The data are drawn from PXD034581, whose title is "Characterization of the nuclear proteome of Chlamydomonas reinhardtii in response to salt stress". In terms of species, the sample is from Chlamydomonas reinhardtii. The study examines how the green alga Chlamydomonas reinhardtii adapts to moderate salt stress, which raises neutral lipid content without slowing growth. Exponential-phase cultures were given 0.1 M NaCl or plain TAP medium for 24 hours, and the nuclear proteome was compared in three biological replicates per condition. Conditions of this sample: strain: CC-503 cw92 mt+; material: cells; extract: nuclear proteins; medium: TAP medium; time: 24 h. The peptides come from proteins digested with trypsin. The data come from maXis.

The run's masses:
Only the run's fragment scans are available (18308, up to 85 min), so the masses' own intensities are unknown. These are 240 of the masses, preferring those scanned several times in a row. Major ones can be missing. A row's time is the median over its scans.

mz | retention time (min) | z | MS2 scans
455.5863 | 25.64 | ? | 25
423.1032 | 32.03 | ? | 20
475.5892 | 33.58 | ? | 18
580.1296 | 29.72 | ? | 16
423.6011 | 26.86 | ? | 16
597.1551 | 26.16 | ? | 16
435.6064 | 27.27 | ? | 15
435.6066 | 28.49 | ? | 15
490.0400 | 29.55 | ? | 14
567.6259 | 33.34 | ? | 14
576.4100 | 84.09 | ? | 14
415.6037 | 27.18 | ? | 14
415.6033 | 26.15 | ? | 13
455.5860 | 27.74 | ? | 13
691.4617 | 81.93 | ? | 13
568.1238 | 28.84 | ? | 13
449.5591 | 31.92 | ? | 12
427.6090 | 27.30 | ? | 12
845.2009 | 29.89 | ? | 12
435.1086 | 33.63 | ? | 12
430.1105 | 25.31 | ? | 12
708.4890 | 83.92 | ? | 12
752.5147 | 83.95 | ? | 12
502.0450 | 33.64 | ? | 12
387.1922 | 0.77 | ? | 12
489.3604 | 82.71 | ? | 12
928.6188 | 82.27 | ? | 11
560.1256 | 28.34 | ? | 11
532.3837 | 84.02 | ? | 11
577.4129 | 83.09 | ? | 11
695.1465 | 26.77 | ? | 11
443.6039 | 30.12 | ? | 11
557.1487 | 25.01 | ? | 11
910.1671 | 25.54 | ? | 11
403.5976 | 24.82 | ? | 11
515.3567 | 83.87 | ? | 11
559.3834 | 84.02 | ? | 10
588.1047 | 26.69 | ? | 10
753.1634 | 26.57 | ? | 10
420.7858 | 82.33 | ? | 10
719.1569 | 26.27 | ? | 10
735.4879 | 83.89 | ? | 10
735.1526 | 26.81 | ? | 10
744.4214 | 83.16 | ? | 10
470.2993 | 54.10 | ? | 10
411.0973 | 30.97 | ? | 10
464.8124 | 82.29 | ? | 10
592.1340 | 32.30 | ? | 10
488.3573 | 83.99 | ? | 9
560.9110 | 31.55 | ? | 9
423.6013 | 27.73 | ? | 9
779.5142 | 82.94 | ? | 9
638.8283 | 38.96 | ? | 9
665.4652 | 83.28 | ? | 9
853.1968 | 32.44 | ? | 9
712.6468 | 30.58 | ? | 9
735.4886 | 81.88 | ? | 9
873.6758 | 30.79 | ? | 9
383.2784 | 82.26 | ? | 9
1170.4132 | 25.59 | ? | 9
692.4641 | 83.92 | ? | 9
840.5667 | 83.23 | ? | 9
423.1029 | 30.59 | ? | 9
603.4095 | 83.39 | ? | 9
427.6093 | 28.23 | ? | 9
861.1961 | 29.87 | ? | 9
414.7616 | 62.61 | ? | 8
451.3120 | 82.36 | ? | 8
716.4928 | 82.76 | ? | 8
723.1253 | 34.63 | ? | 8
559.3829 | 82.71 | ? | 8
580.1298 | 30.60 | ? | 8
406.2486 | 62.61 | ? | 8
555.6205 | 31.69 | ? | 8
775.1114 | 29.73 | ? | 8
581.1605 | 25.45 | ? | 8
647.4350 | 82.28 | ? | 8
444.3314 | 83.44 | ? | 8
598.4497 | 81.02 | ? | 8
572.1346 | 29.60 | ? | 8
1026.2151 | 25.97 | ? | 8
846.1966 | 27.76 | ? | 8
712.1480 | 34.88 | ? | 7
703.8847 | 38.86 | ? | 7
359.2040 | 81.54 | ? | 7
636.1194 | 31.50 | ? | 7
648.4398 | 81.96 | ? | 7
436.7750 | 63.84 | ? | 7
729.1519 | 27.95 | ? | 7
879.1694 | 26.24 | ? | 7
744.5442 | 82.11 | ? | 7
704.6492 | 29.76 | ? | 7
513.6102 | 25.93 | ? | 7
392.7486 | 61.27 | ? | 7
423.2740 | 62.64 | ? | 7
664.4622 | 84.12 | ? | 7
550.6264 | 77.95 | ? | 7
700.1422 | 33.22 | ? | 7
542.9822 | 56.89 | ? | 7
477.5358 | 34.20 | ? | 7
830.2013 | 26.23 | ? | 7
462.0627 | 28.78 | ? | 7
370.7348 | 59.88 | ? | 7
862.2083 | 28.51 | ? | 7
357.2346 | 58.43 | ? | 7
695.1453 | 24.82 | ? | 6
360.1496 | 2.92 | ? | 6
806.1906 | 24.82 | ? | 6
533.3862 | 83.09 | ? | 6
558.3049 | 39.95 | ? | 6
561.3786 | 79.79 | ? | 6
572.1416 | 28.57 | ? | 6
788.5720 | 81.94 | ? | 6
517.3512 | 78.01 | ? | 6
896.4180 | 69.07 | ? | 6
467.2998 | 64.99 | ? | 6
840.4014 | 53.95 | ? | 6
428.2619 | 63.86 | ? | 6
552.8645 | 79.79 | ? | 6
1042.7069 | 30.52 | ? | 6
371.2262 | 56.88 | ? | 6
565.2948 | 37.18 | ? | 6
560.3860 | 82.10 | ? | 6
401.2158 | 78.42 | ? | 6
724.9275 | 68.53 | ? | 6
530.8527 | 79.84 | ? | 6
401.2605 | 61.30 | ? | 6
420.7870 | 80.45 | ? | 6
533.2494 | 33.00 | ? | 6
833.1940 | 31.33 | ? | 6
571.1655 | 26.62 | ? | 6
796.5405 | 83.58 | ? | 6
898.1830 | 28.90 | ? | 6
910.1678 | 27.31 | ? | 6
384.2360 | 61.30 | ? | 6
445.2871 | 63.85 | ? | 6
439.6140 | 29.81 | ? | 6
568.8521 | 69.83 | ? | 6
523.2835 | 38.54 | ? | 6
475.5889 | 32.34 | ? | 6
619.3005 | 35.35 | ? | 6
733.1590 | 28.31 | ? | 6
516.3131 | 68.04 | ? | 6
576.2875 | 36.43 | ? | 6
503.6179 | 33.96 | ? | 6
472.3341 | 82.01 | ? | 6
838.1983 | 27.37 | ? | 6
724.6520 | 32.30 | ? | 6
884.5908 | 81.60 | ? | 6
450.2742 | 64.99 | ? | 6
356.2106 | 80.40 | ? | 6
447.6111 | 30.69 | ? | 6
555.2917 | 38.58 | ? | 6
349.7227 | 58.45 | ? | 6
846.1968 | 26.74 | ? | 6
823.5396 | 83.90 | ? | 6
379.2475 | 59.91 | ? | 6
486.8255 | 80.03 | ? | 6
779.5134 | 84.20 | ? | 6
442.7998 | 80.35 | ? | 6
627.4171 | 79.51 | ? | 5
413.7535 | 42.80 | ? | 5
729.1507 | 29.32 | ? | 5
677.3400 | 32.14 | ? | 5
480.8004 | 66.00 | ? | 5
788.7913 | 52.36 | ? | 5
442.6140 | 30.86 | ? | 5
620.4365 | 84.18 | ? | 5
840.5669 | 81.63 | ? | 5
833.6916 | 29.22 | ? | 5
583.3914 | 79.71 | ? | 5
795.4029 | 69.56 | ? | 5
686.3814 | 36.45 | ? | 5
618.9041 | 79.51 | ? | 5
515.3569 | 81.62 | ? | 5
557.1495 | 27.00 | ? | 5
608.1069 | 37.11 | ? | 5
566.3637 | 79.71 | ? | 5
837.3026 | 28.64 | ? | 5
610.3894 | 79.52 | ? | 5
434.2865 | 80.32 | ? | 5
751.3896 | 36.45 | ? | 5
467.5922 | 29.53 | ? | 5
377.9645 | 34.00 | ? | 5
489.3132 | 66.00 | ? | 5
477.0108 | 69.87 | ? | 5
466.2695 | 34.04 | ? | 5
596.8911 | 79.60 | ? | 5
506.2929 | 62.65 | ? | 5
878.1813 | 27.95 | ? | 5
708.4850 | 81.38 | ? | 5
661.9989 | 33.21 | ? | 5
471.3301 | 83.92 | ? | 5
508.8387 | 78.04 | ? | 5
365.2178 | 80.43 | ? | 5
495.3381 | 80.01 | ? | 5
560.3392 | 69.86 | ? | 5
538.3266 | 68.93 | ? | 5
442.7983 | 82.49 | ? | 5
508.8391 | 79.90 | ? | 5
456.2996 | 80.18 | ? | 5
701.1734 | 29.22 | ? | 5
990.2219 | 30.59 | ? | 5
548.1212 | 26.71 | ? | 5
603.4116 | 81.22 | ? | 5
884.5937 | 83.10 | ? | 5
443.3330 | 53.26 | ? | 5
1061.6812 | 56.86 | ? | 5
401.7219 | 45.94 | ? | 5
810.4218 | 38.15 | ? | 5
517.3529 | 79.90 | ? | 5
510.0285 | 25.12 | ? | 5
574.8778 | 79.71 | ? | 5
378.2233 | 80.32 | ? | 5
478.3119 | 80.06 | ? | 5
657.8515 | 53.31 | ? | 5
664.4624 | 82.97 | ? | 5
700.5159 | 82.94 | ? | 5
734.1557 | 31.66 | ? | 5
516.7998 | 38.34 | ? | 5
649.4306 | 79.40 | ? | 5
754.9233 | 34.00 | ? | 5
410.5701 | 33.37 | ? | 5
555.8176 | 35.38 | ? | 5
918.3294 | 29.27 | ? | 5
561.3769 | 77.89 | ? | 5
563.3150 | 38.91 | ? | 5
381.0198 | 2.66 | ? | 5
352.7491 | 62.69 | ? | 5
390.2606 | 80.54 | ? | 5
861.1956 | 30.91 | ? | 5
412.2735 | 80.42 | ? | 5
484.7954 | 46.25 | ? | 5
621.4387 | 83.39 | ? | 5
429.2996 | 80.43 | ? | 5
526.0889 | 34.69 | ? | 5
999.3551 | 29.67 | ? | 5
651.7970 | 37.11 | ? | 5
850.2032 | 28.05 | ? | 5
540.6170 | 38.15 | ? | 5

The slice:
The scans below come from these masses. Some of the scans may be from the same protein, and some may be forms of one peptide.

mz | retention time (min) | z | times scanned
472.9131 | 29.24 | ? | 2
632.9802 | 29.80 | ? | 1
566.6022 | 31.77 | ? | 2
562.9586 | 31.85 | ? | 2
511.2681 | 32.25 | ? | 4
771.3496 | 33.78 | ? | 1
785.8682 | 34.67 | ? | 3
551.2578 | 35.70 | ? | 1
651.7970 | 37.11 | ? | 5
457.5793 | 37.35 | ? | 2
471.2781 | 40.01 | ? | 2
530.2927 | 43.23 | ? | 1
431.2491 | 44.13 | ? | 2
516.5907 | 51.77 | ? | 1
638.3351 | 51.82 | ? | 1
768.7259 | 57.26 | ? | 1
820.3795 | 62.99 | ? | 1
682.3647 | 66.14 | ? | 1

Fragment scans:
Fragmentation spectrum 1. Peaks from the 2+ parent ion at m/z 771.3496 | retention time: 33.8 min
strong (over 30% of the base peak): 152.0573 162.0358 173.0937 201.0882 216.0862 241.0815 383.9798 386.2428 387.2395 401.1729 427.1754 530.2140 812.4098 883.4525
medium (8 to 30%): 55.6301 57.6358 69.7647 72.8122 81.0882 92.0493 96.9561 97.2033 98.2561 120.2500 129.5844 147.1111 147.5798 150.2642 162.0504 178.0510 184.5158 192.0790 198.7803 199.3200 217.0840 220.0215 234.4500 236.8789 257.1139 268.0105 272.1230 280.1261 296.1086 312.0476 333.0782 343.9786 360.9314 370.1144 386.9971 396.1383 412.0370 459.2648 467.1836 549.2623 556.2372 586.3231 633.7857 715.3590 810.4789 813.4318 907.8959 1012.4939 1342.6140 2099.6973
Top hit: AEAEEEAPEEAPAAK, almost certain, 99%
Protein: Srp40 C-terminal domain-containing protein (CHLRE_01g055400v5, A0A2K3E8B7)
Labelled peaks: 147.1111 [y1] | 386.2428 [y4] | 586.3231 [y6] | 715.3590 [y7] | 812.4098 [y8] | 883.4525 [y9] | 1012.4939 [y10] | 201.0882 [b2] | 272.1230 [b3] | 401.1729 [b4] | 530.2140 [b5] | 173.0937 [a2]

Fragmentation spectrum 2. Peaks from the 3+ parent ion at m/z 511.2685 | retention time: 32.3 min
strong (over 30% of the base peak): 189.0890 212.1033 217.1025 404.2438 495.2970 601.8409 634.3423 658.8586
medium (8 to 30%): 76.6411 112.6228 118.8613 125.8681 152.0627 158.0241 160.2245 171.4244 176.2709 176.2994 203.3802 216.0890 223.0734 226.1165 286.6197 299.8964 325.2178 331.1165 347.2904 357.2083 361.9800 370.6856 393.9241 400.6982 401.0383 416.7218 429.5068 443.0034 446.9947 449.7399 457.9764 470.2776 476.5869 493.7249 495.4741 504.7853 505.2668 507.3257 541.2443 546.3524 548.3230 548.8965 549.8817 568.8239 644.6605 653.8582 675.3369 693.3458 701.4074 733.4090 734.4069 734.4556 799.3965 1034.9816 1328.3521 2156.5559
Top hit: SENPDKKVTELGSK, highly likely, 90%
Protein: HMG box domain-containing protein (CHLRE_16g672300v5, A8J3F0)
Labelled peaks: 404.2438 [y4] | 634.3423 [y6] | 733.4090 [y7] | 495.2970 [y9²⁺] | 799.3965 [b7] | 449.7399 [b8²⁺] | 693.3458 [b13²⁺] | 189.0890 [a2] | 505.2668 [precursor-H2O³⁺]

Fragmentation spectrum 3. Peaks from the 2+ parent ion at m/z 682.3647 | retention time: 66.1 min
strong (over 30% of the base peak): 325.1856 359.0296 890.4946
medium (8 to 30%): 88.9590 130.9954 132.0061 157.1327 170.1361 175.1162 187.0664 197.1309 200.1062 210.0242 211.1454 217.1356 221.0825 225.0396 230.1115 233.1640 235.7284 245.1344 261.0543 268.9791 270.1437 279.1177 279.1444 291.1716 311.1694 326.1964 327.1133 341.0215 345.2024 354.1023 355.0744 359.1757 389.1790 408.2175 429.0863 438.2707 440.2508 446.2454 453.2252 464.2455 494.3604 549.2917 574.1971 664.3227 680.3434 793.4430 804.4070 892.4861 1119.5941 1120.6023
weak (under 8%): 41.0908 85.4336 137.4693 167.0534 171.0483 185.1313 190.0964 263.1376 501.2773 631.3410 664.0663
Top hit: IMTQPINLMFR, almost certain, 99%
Protein: Small nuclear ribonucleoprotein E (CHLRE_08g385200v5, A8IYZ2)
Labelled peaks: 175.1162 [y1] | 453.2252 [y3] | 680.3434 [y5] | 793.4430 [y6] | 890.4946 [y7] | 1119.5941 [y9] | 245.1344 [b2] | 549.2917 [y4-NH3] | 217.1356 [a2] | 325.1856 [internal-PIN] | 359.1757 [internal-NLM] | 438.2707 [internal-PINL] | 440.2508 [internal-TQPI] | 1120.6023 [y9 13C]

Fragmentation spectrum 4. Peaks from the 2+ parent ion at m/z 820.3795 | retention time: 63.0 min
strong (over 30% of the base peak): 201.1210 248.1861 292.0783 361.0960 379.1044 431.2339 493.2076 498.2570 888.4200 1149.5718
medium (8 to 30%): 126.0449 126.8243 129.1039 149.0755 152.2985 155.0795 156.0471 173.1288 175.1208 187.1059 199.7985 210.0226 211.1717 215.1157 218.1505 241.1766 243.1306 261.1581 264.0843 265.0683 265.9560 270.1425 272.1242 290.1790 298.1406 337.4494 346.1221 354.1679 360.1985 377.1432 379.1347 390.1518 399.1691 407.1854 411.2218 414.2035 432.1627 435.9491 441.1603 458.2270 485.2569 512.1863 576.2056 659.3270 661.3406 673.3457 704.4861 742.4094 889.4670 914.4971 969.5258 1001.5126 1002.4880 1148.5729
Top hit: MC(+57.02)SLFINDLDAGAGR, almost certain, 99%
Protein: Ribulose bisphosphate carboxylase/oxygenase activase, chloroplastic (P23489)
Labelled peaks: 175.1208 [y1] | 360.1985 [y4] | 431.2339 [y5] | 888.4200 [y9] | 1001.5126 [y10] | 1148.5729 [y11] | 292.0783 [b2] | 379.1044 [b3] | 215.1157 [y2-NH3] | 414.2035 [y5-NH3] | 361.0960 [b3-H2O] | 264.0843 [a2]

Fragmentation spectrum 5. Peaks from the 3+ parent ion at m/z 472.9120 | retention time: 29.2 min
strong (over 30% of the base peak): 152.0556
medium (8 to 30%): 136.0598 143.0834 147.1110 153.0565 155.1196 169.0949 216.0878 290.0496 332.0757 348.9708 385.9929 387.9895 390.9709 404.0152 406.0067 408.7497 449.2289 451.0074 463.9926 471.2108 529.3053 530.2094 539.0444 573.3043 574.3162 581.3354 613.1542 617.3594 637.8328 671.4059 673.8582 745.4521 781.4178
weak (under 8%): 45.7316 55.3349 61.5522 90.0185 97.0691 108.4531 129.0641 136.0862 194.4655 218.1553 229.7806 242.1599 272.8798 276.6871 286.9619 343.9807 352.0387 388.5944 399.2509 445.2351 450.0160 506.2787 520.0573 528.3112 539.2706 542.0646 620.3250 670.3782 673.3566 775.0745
Top hit: AAEEEAAKKAAEAK, more likely than not, 75%; else other, less likely, 25%
Protein: Srp40 C-terminal domain-containing protein (CHLRE_01g055400v5, A0A2K3E8B7), if the peptide is right
Labelled peaks: 147.1110 [y1] | 617.3594 [y6] | 745.4521 [y7] | 408.7497 [y8²⁺] | 573.3043 [y11²⁺] | 637.8328 [y12²⁺] | 673.3566 [y13²⁺] | 143.0834 [b2] | 530.2094 [b5]

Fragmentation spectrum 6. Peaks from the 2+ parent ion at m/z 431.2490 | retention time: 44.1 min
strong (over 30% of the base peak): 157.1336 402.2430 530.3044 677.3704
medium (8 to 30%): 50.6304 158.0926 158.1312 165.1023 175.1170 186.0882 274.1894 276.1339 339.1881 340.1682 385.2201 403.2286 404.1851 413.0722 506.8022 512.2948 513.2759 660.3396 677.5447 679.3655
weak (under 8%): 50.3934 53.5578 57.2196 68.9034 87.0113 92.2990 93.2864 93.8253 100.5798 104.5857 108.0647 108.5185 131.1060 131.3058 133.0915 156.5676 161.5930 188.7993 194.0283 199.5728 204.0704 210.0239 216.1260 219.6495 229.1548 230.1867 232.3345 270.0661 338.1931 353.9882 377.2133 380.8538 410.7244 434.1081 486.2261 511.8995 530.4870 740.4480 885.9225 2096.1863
Top hit: AIFQQVR, almost certain, 98%
Protein: HMG box domain-containing protein (CHLRE_16g672300v5, A8J3F0)
Labelled peaks: 175.1170 [y1] | 274.1894 [y2] | 402.2430 [y3] | 530.3044 [y4] | 677.3704 [y5] | 339.1881 [y5²⁺] | 158.0926 [y1-NH3] | 385.2201 [y3-NH3] | 512.2948 [y4-H2O] | 513.2759 [y4-NH3] | 660.3396 [y5-NH3] | 157.1336 [a2] | 276.1339 [internal-FQ]

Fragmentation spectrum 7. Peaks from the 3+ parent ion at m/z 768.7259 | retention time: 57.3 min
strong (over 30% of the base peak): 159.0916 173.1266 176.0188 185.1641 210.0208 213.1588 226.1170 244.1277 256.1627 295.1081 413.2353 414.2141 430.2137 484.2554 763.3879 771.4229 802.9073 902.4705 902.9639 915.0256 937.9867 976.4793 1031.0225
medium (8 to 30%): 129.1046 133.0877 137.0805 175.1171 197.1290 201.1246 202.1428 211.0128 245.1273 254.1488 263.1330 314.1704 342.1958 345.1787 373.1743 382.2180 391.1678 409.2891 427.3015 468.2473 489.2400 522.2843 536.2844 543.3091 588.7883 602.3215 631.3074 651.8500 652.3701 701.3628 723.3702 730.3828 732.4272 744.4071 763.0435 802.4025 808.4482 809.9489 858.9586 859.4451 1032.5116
Top hit: DKWASISALERAPYEAQAAAR, highly likely, 90%
Protein: HMG box domain-containing protein (CHLRE_16g672300v5, A8J3F0)
Labelled peaks: 175.1171 [y1] | 976.4793 [y9] | 602.3215 [y11²⁺] | 723.3702 [y13²⁺] | 802.4025 [y15²⁺] | 858.9586 [y16²⁺] | 902.4705 [y17²⁺] | 937.9867 [y18²⁺] | 1031.0225 [y19²⁺] | 730.3828 [y20³⁺] | 244.1277 [b2] | 430.2137 [b3] | 701.3628 [b6] | 859.4451 [b8] | 226.1170 [b2-H2O] | 763.0435 [precursor-NH3³⁺] | 314.1704 [internal-ALE] | 159.0916 [imm W] | 802.9073 [y15²⁺ 13C]

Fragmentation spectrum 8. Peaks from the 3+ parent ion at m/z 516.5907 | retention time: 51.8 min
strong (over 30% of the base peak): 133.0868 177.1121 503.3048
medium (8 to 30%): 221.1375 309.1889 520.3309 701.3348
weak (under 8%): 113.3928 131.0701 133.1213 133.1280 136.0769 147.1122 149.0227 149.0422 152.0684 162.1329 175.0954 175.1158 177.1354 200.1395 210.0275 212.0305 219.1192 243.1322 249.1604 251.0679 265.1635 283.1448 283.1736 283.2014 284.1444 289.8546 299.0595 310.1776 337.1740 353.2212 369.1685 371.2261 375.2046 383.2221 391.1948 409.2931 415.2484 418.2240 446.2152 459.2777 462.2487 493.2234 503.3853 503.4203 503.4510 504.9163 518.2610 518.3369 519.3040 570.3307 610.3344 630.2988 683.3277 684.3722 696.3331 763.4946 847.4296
Top hit: AM(+15.99)RAPSAYNLFYK, highly likely, 90%
Protein: HMG box domain-containing protein (CHLRE_16g672300v5, A8J3F0)
Labelled peaks: 147.1122 [y1] | 310.1776 [y2] | 570.3307 [y4] | 684.3722 [y5] | 847.4296 [y6] | 446.2152 [b4] | 630.2988 [b6] | 701.3348 [b7] | 683.3277 [b7-H2O] | 418.2240 [a4] | 136.0769 [imm Y]

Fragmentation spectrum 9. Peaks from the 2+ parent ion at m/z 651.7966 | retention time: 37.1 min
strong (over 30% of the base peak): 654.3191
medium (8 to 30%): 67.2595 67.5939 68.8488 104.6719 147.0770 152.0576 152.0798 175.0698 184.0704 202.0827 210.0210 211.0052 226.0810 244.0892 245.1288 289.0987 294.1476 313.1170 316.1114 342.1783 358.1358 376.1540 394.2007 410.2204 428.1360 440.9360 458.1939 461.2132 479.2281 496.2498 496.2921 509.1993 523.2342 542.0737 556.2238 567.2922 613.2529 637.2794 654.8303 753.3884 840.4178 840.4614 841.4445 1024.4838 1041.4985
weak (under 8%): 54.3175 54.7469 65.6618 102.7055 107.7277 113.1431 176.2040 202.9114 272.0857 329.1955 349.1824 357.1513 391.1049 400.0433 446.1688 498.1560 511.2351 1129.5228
Top hit: SSSNSSVSASFSR, almost certain, 99%
Protein: NAD-dependent epimerase/dehydratase domain-containing protein (CHLRE_10g440050v5, A8IIK4)
Labelled peaks: 496.2498 [y4] | 567.2922 [y5] | 654.3191 [y6] | 753.3884 [y7] | 840.4178 [y8] | 1041.4985 [y10] | 175.0698 [b2] | 479.2281 [y4-NH3] | 244.0892 [b3-H2O] | 358.1358 [b4-H2O] | 147.0770 [a2]

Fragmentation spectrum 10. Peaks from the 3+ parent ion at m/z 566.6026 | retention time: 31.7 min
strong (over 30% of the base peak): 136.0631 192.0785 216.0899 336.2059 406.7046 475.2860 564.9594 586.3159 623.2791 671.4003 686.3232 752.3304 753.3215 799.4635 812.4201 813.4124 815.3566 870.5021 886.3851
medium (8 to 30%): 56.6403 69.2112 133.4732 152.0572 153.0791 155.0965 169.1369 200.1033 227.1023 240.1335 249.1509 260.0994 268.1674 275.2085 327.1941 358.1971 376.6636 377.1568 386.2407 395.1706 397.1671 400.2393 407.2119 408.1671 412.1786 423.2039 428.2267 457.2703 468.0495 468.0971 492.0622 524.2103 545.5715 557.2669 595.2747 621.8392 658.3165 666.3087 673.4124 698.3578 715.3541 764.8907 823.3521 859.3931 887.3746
Relative to scan 1, the neutral mass is about 156.10 Da heavier. Recurring here: scan 1's y4, y6, y7 and y8. Shifted by that mass: scan 1's b3 to 428.2267 (b4 here), b4 to 557.2669 (b5 here), b5 to 686.3232 (b6 here).
Top hit: RAEAEEEAPEEAPAAK, almost certain, 99%
Protein: Srp40 C-terminal domain-containing protein (CHLRE_01g055400v5, A0A2K3E8B7)
Labelled peaks: 386.2407 [y4] | 457.2703 [y5] | 586.3159 [y6] | 715.3541 [y7] | 812.4201 [y8] | 406.7046 [y8²⁺] | 428.2267 [b4] | 557.2669 [b5] | 686.3232 [b6] | 815.3566 [b7] | 886.3851 [b8] | 658.3165 [a6] | 240.1335 [internal-APA] | 595.2747 [internal-PEEAPA]

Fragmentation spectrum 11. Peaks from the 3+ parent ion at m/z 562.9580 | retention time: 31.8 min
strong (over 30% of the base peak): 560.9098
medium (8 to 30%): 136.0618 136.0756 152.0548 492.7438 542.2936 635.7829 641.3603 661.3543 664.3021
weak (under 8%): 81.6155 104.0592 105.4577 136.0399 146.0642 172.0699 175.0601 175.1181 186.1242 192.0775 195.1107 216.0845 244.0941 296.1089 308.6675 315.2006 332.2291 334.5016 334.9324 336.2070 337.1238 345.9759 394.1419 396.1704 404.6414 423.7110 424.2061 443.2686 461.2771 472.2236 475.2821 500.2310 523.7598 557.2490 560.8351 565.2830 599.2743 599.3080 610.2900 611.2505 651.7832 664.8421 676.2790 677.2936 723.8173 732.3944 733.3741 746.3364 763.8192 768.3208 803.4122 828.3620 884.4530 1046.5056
Top hit: KNEVAVENAAAEEGKK, highly likely, 90%
Protein: Srp40 C-terminal domain-containing protein (CHLRE_01g055400v5, A0A2K3E8B7)
Labelled peaks: 332.2291 [y3] | 461.2771 [y4] | 661.3543 [y6] | 732.3944 [y7] | 803.4122 [y8] | 1046.5056 [y10] | 523.7598 [y10²⁺] | 542.2936 [b5] | 641.3603 [b6] | 884.4530 [b8] | 315.2006 [y3-NH3] | 443.2686 [y4-H2O]

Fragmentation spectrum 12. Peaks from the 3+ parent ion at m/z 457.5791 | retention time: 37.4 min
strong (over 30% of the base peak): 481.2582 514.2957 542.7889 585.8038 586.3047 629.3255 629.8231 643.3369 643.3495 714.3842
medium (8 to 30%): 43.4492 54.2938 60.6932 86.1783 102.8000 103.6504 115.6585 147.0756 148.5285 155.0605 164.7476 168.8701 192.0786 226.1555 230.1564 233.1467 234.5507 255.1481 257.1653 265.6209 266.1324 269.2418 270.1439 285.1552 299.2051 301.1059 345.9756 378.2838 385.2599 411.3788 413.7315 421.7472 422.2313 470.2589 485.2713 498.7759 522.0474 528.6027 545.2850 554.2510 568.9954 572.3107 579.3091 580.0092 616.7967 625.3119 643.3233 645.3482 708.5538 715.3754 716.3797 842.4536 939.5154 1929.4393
Top hit: LSSSGPKAEELPR, almost certain, 99%
Protein: NAD-dependent epimerase/dehydratase domain-containing protein (CHLRE_10g440050v5, A8IIK4)
Labelled peaks: 385.2599 [y3] | 514.2957 [y4] | 643.3369 [y5] | 714.3842 [y6] | 421.7472 [y7²⁺] | 939.5154 [y8] | 470.2589 [y8²⁺] | 498.7759 [y9²⁺] | 585.8038 [y11²⁺] | 629.3255 [y12²⁺] | 255.1481 [y2-NH3] | 270.1439 [b3-H2O] | 586.3047 [y11²⁺ 13C] | 629.8231 [y12²⁺ 13C]

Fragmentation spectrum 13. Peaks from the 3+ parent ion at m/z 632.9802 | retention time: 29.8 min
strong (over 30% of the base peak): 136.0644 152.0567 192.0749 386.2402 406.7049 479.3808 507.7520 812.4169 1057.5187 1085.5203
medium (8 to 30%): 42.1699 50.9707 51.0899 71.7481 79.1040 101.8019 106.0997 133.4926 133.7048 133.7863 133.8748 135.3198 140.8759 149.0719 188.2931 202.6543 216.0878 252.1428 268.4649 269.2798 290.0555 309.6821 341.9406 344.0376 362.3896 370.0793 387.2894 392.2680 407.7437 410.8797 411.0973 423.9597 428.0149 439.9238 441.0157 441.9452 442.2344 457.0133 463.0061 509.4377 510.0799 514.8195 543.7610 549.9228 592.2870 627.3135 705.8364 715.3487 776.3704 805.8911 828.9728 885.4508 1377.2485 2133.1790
Against scan 10, the neutral mass is about 199.13 Da heavier. Shared peaks include scan 10's y4, y7, y8 and y8²⁺. Moved by the same mass: that scan's b6 to 885.4508 (b8 here), b8 to 1085.5203 (b10 here).
Top hit: AKRAEAEEEAPEEAPAAK, more likely than not, 65%; else other, less likely, 35%
Protein: Srp40 C-terminal domain-containing protein (CHLRE_01g055400v5, A0A2K3E8B7), if the peptide is right
Labelled peaks: 386.2402 [y4] | 715.3487 [y7] | 812.4169 [y8] | 406.7049 [y8²⁺] | 442.2344 [y9²⁺] | 885.4508 [b8] | 507.7520 [b9²⁺] | 1085.5203 [b10] | 627.3135 [precursor-NH3³⁺]

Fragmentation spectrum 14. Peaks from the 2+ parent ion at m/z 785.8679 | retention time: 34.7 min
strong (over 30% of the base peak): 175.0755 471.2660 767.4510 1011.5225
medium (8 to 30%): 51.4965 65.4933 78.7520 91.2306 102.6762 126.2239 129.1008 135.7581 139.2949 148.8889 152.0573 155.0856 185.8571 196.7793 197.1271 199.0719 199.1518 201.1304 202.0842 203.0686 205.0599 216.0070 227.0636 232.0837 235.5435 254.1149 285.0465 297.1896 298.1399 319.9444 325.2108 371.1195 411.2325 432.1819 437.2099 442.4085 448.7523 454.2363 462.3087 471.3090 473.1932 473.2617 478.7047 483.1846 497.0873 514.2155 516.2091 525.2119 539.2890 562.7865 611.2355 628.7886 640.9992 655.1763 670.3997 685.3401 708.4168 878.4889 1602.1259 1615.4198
Top hit: DSLDEDEPAKPAAGR, highly likely, 90%
Protein: NAD-dependent epimerase/dehydratase domain-containing protein (CHLRE_10g440050v5, A8IIK4)
Labelled peaks: 471.2660 [y5] | 670.3997 [y7] | 767.4510 [y8] | 448.7523 [y9²⁺] | 1011.5225 [y10] | 203.0686 [b2] | 454.2363 [y5-NH3] | 878.4889 [y9-H2O] | 298.1399 [b3-H2O] | 297.1896 [internal-PAK]

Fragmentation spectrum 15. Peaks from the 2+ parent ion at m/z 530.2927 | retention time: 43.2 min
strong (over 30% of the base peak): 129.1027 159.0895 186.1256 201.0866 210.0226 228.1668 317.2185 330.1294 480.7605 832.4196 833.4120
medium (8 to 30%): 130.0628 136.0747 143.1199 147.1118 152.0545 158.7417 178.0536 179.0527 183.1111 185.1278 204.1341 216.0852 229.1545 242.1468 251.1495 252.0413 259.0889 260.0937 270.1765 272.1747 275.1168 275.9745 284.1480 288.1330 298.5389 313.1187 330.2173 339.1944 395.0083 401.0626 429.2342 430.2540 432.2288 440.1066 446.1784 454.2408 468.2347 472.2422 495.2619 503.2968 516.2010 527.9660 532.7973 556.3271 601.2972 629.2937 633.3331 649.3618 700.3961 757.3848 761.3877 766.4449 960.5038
Top hit: VKAEEWLGK, almost certain, 99%
Protein: Srp40 C-terminal domain-containing protein (CHLRE_01g055400v5, A0A2K3E8B7)
Labelled peaks: 147.1118 [y1] | 204.1341 [y2] | 317.2185 [y3] | 503.2968 [y4] | 761.3877 [y6] | 832.4196 [y7] | 960.5038 [y8] | 480.7605 [y8²⁺] | 228.1668 [b2] | 129.1027 [y1-H2O] | 472.2422 [y8-NH3²⁺] | 330.1294 [internal-AEE] | 159.0895 [imm W]

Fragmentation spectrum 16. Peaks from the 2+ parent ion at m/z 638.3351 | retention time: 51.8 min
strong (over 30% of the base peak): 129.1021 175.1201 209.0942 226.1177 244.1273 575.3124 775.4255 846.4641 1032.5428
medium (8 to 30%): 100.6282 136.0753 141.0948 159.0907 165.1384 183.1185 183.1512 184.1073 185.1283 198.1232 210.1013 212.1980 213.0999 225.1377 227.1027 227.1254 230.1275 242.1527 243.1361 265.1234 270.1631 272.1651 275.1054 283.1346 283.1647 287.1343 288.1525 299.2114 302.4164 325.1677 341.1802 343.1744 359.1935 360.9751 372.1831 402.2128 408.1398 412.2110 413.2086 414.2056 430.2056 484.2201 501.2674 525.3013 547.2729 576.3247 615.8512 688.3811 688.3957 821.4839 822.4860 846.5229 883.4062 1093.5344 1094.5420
Compared with scan 7, this peptide measures about 1028.50 Da lighter. Shared peaks include scan 7's b2, b3 and y1.
Top hit: DKWASISALER, almost certain, 99%
Protein: HMG box domain-containing protein (CHLRE_16g672300v5, A8J3F0)
Labelled peaks: 175.1201 [y1] | 575.3124 [y5] | 688.3957 [y6] | 775.4255 [y7] | 846.4641 [y8] | 1032.5428 [y9] | 244.1273 [b2] | 430.2056 [b3] | 287.1343 [y2-NH3] | 226.1177 [b2-H2O] | 227.1027 [b2-NH3] | 484.2201 [b4-NH3] | 402.2128 [a3] | 185.1283 [internal-AL] | 288.1525 [internal-SIS] | 359.1935 [internal-ASIS] | 159.0907 [imm W]

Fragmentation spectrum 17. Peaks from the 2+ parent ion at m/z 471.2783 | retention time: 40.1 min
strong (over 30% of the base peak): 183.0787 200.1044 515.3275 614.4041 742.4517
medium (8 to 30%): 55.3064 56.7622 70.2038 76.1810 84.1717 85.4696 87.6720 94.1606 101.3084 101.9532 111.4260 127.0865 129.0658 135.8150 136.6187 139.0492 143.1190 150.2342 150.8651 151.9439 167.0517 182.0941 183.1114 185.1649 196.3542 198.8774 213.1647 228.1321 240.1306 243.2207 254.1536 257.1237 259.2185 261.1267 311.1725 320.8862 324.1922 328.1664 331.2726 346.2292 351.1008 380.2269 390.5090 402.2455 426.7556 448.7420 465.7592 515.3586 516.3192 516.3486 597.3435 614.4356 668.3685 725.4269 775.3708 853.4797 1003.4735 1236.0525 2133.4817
Top hit: AQQVLGAVR, almost certain, 99%
Protein: Srp40 C-terminal domain-containing protein (CHLRE_01g055400v5, A0A2K3E8B7)
Labelled peaks: 402.2455 [y4] | 515.3275 [y5] | 614.4041 [y6] | 742.4517 [y7] | 200.1044 [b2] | 328.1664 [b3] | 597.3435 [b6] | 668.3685 [b7] | 725.4269 [y7-NH3] | 853.4797 [y8-NH3] | 182.0941 [b2-H2O] | 183.0787 [b2-NH3]

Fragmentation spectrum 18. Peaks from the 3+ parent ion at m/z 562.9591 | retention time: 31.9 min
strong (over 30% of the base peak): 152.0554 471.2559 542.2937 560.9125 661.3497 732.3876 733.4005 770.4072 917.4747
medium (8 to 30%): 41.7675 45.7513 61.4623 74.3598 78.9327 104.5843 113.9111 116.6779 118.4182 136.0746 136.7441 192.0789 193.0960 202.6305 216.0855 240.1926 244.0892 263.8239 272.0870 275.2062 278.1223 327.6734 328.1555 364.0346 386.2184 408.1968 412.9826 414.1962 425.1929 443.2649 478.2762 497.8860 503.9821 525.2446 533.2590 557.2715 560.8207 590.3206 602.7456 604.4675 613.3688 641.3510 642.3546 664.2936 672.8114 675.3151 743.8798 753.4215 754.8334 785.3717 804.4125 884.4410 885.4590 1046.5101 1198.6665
The same precursor as scan 11 and at about the same time. The peaks in common include that scan's b5, b6, b8, y6, y7 and y10.
Top hit: KNEVAVENAAAEEGKK, almost certain, 99%
Protein: Srp40 C-terminal domain-containing protein (CHLRE_01g055400v5, A0A2K3E8B7)
Labelled peaks: 275.2062 [y2] | 590.3206 [y5] | 661.3497 [y6] | 732.3876 [y7] | 917.4747 [y9] | 1046.5101 [y10] | 471.2559 [b4] | 542.2937 [b5] | 641.3510 [b6] | 770.4072 [b7] | 884.4410 [b8] | 443.2649 [y4-H2O] | 613.3688 [a6] | 414.1962 [internal-NEVA]

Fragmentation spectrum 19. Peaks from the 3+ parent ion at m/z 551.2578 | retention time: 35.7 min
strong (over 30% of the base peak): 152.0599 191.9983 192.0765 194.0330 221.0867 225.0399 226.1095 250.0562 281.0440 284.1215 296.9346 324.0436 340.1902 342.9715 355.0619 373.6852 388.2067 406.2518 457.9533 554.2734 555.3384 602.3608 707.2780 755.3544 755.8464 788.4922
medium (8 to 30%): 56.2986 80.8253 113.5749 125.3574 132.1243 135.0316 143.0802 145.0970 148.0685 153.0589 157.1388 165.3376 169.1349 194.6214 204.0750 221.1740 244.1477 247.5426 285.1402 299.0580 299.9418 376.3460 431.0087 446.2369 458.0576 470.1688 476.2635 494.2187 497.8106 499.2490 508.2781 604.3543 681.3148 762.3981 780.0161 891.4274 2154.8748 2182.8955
Top hit: AAEATSTEEC(+57.02)PVKMK, more likely than not, 70%; else other, less likely, 30%
Protein: S1 motif domain-containing protein (CHLRE_12g490000v5, A0A2K3D261), if the peptide is right
Labelled peaks: 406.2518 [y3] | 602.3608 [y5] | 762.3981 [y6] | 891.4274 [y7] | 755.3544 [y13²⁺] | 143.0802 [b2]

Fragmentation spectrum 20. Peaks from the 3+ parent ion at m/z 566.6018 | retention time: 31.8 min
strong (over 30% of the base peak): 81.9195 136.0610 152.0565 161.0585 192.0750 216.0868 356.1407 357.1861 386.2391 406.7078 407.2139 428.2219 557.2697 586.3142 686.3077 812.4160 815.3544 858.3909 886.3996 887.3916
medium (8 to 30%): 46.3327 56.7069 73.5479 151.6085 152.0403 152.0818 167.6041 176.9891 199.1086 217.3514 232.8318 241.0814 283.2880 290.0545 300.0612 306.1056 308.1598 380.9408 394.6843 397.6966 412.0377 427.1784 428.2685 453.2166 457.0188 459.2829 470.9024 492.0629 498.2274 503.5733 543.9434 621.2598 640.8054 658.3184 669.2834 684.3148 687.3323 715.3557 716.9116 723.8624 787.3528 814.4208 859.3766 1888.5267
Same precursor as scan 10 and at about the same time. The peaks in common include that scan's b6, b7, b8, y4, y6, y7, y8 and y8²⁺.
Top hit: RAEAEEEAPEEAPAAK, almost certain, 99%
Protein: Srp40 C-terminal domain-containing protein (CHLRE_01g055400v5, A0A2K3E8B7)
Labelled peaks: 386.2391 [y4] | 586.3142 [y6] | 715.3557 [y7] | 812.4160 [y8] | 406.7078 [y8²⁺] | 357.1861 [b3] | 428.2219 [b4] | 557.2697 [b5] | 686.3077 [b6] | 815.3544 [b7] | 886.3996 [b8] | 621.2598 [b11²⁺] | 669.2834 [b6-NH3] | 787.3528 [a7] | 858.3909 [a8] | 356.1407 [internal-PEE] | 427.1784 [internal-EEAP]

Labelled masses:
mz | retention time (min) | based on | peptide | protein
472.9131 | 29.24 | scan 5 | AAEEEAAKKAAEAK (uncertain) | Srp40 C-terminal domain-containing protein (A0A2K3E8B7), if the peptide is right
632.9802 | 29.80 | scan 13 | AKRAEAEEEAPEEAPAAK (uncertain) | Srp40 C-terminal domain-containing protein (A0A2K3E8B7), if the peptide is right
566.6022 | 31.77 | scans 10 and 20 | RAEAEEEAPEEAPAAK | Srp40 C-terminal domain-containing protein (A0A2K3E8B7)
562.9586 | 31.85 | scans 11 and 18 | KNEVAVENAAAEEGKK | Srp40 C-terminal domain-containing protein (A0A2K3E8B7)
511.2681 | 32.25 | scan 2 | SENPDKKVTELGSK | HMG box domain-containing protein (A8J3F0)
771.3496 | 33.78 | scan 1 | AEAEEEAPEEAPAAK | Srp40 C-terminal domain-containing protein (A0A2K3E8B7)
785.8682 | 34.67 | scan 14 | DSLDEDEPAKPAAGR | NAD-dependent epimerase/dehydratase domain-containing protein (A8IIK4)
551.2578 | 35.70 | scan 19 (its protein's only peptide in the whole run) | AAEATSTEEC(+57.02)PVKMK (uncertain) | S1 motif domain-containing protein (A0A2K3D261), if the peptide is right (rests on one peptide)
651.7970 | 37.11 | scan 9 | SSSNSSVSASFSR | NAD-dependent epimerase/dehydratase domain-containing protein (A8IIK4)
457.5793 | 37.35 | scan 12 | LSSSGPKAEELPR | NAD-dependent epimerase/dehydratase domain-containing protein (A8IIK4)
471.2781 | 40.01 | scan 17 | AQQVLGAVR | Srp40 C-terminal domain-containing protein (A0A2K3E8B7)
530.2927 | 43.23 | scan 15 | VKAEEWLGK | Srp40 C-terminal domain-containing protein (A0A2K3E8B7)
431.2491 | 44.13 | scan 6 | AIFQQVR | HMG box domain-containing protein (A8J3F0)
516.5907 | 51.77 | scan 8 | AM(+15.99)RAPSAYNLFYK | HMG box domain-containing protein (A8J3F0)
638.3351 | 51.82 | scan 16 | DKWASISALER | HMG box domain-containing protein (A8J3F0)
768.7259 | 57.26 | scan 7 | DKWASISALERAPYEAQAAAR | HMG box domain-containing protein (A8J3F0)
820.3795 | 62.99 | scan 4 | MC(+57.02)SLFINDLDAGAGR | Ribulose bisphosphate carboxylase/oxygenase activase, chloroplastic (P23489)
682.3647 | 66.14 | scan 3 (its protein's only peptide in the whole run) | IMTQPINLMFR | Small nuclear ribonucleoprotein E (A8IYZ2) (rests on one peptide)

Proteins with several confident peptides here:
- Scans 1, 10, 11, 15, 17, 18 and 20: 5 peptides of Srp40 C-terminal domain-containing protein (CHLRE_01g055400v5, A0A2K3E8B7). These scans cover residues 7-22, 113-128, 287-295 and 316-324 of its 360 residues. Scans 5 and 13 may belong here too.
- Scans 2, 6, 7, 8 and 16: 5 peptides of HMG box domain-containing protein (CHLRE_16g672300v5, A8J3F0). These scans cover residues 62-95 and 98-118 of its 206 residues.
- Scans 9, 12 and 14: 3 peptides of NAD-dependent epimerase/dehydratase domain-containing protein (CHLRE_10g440050v5, A8IIK4). These scans cover residues 358-383 and 407-421 of its 439 residues.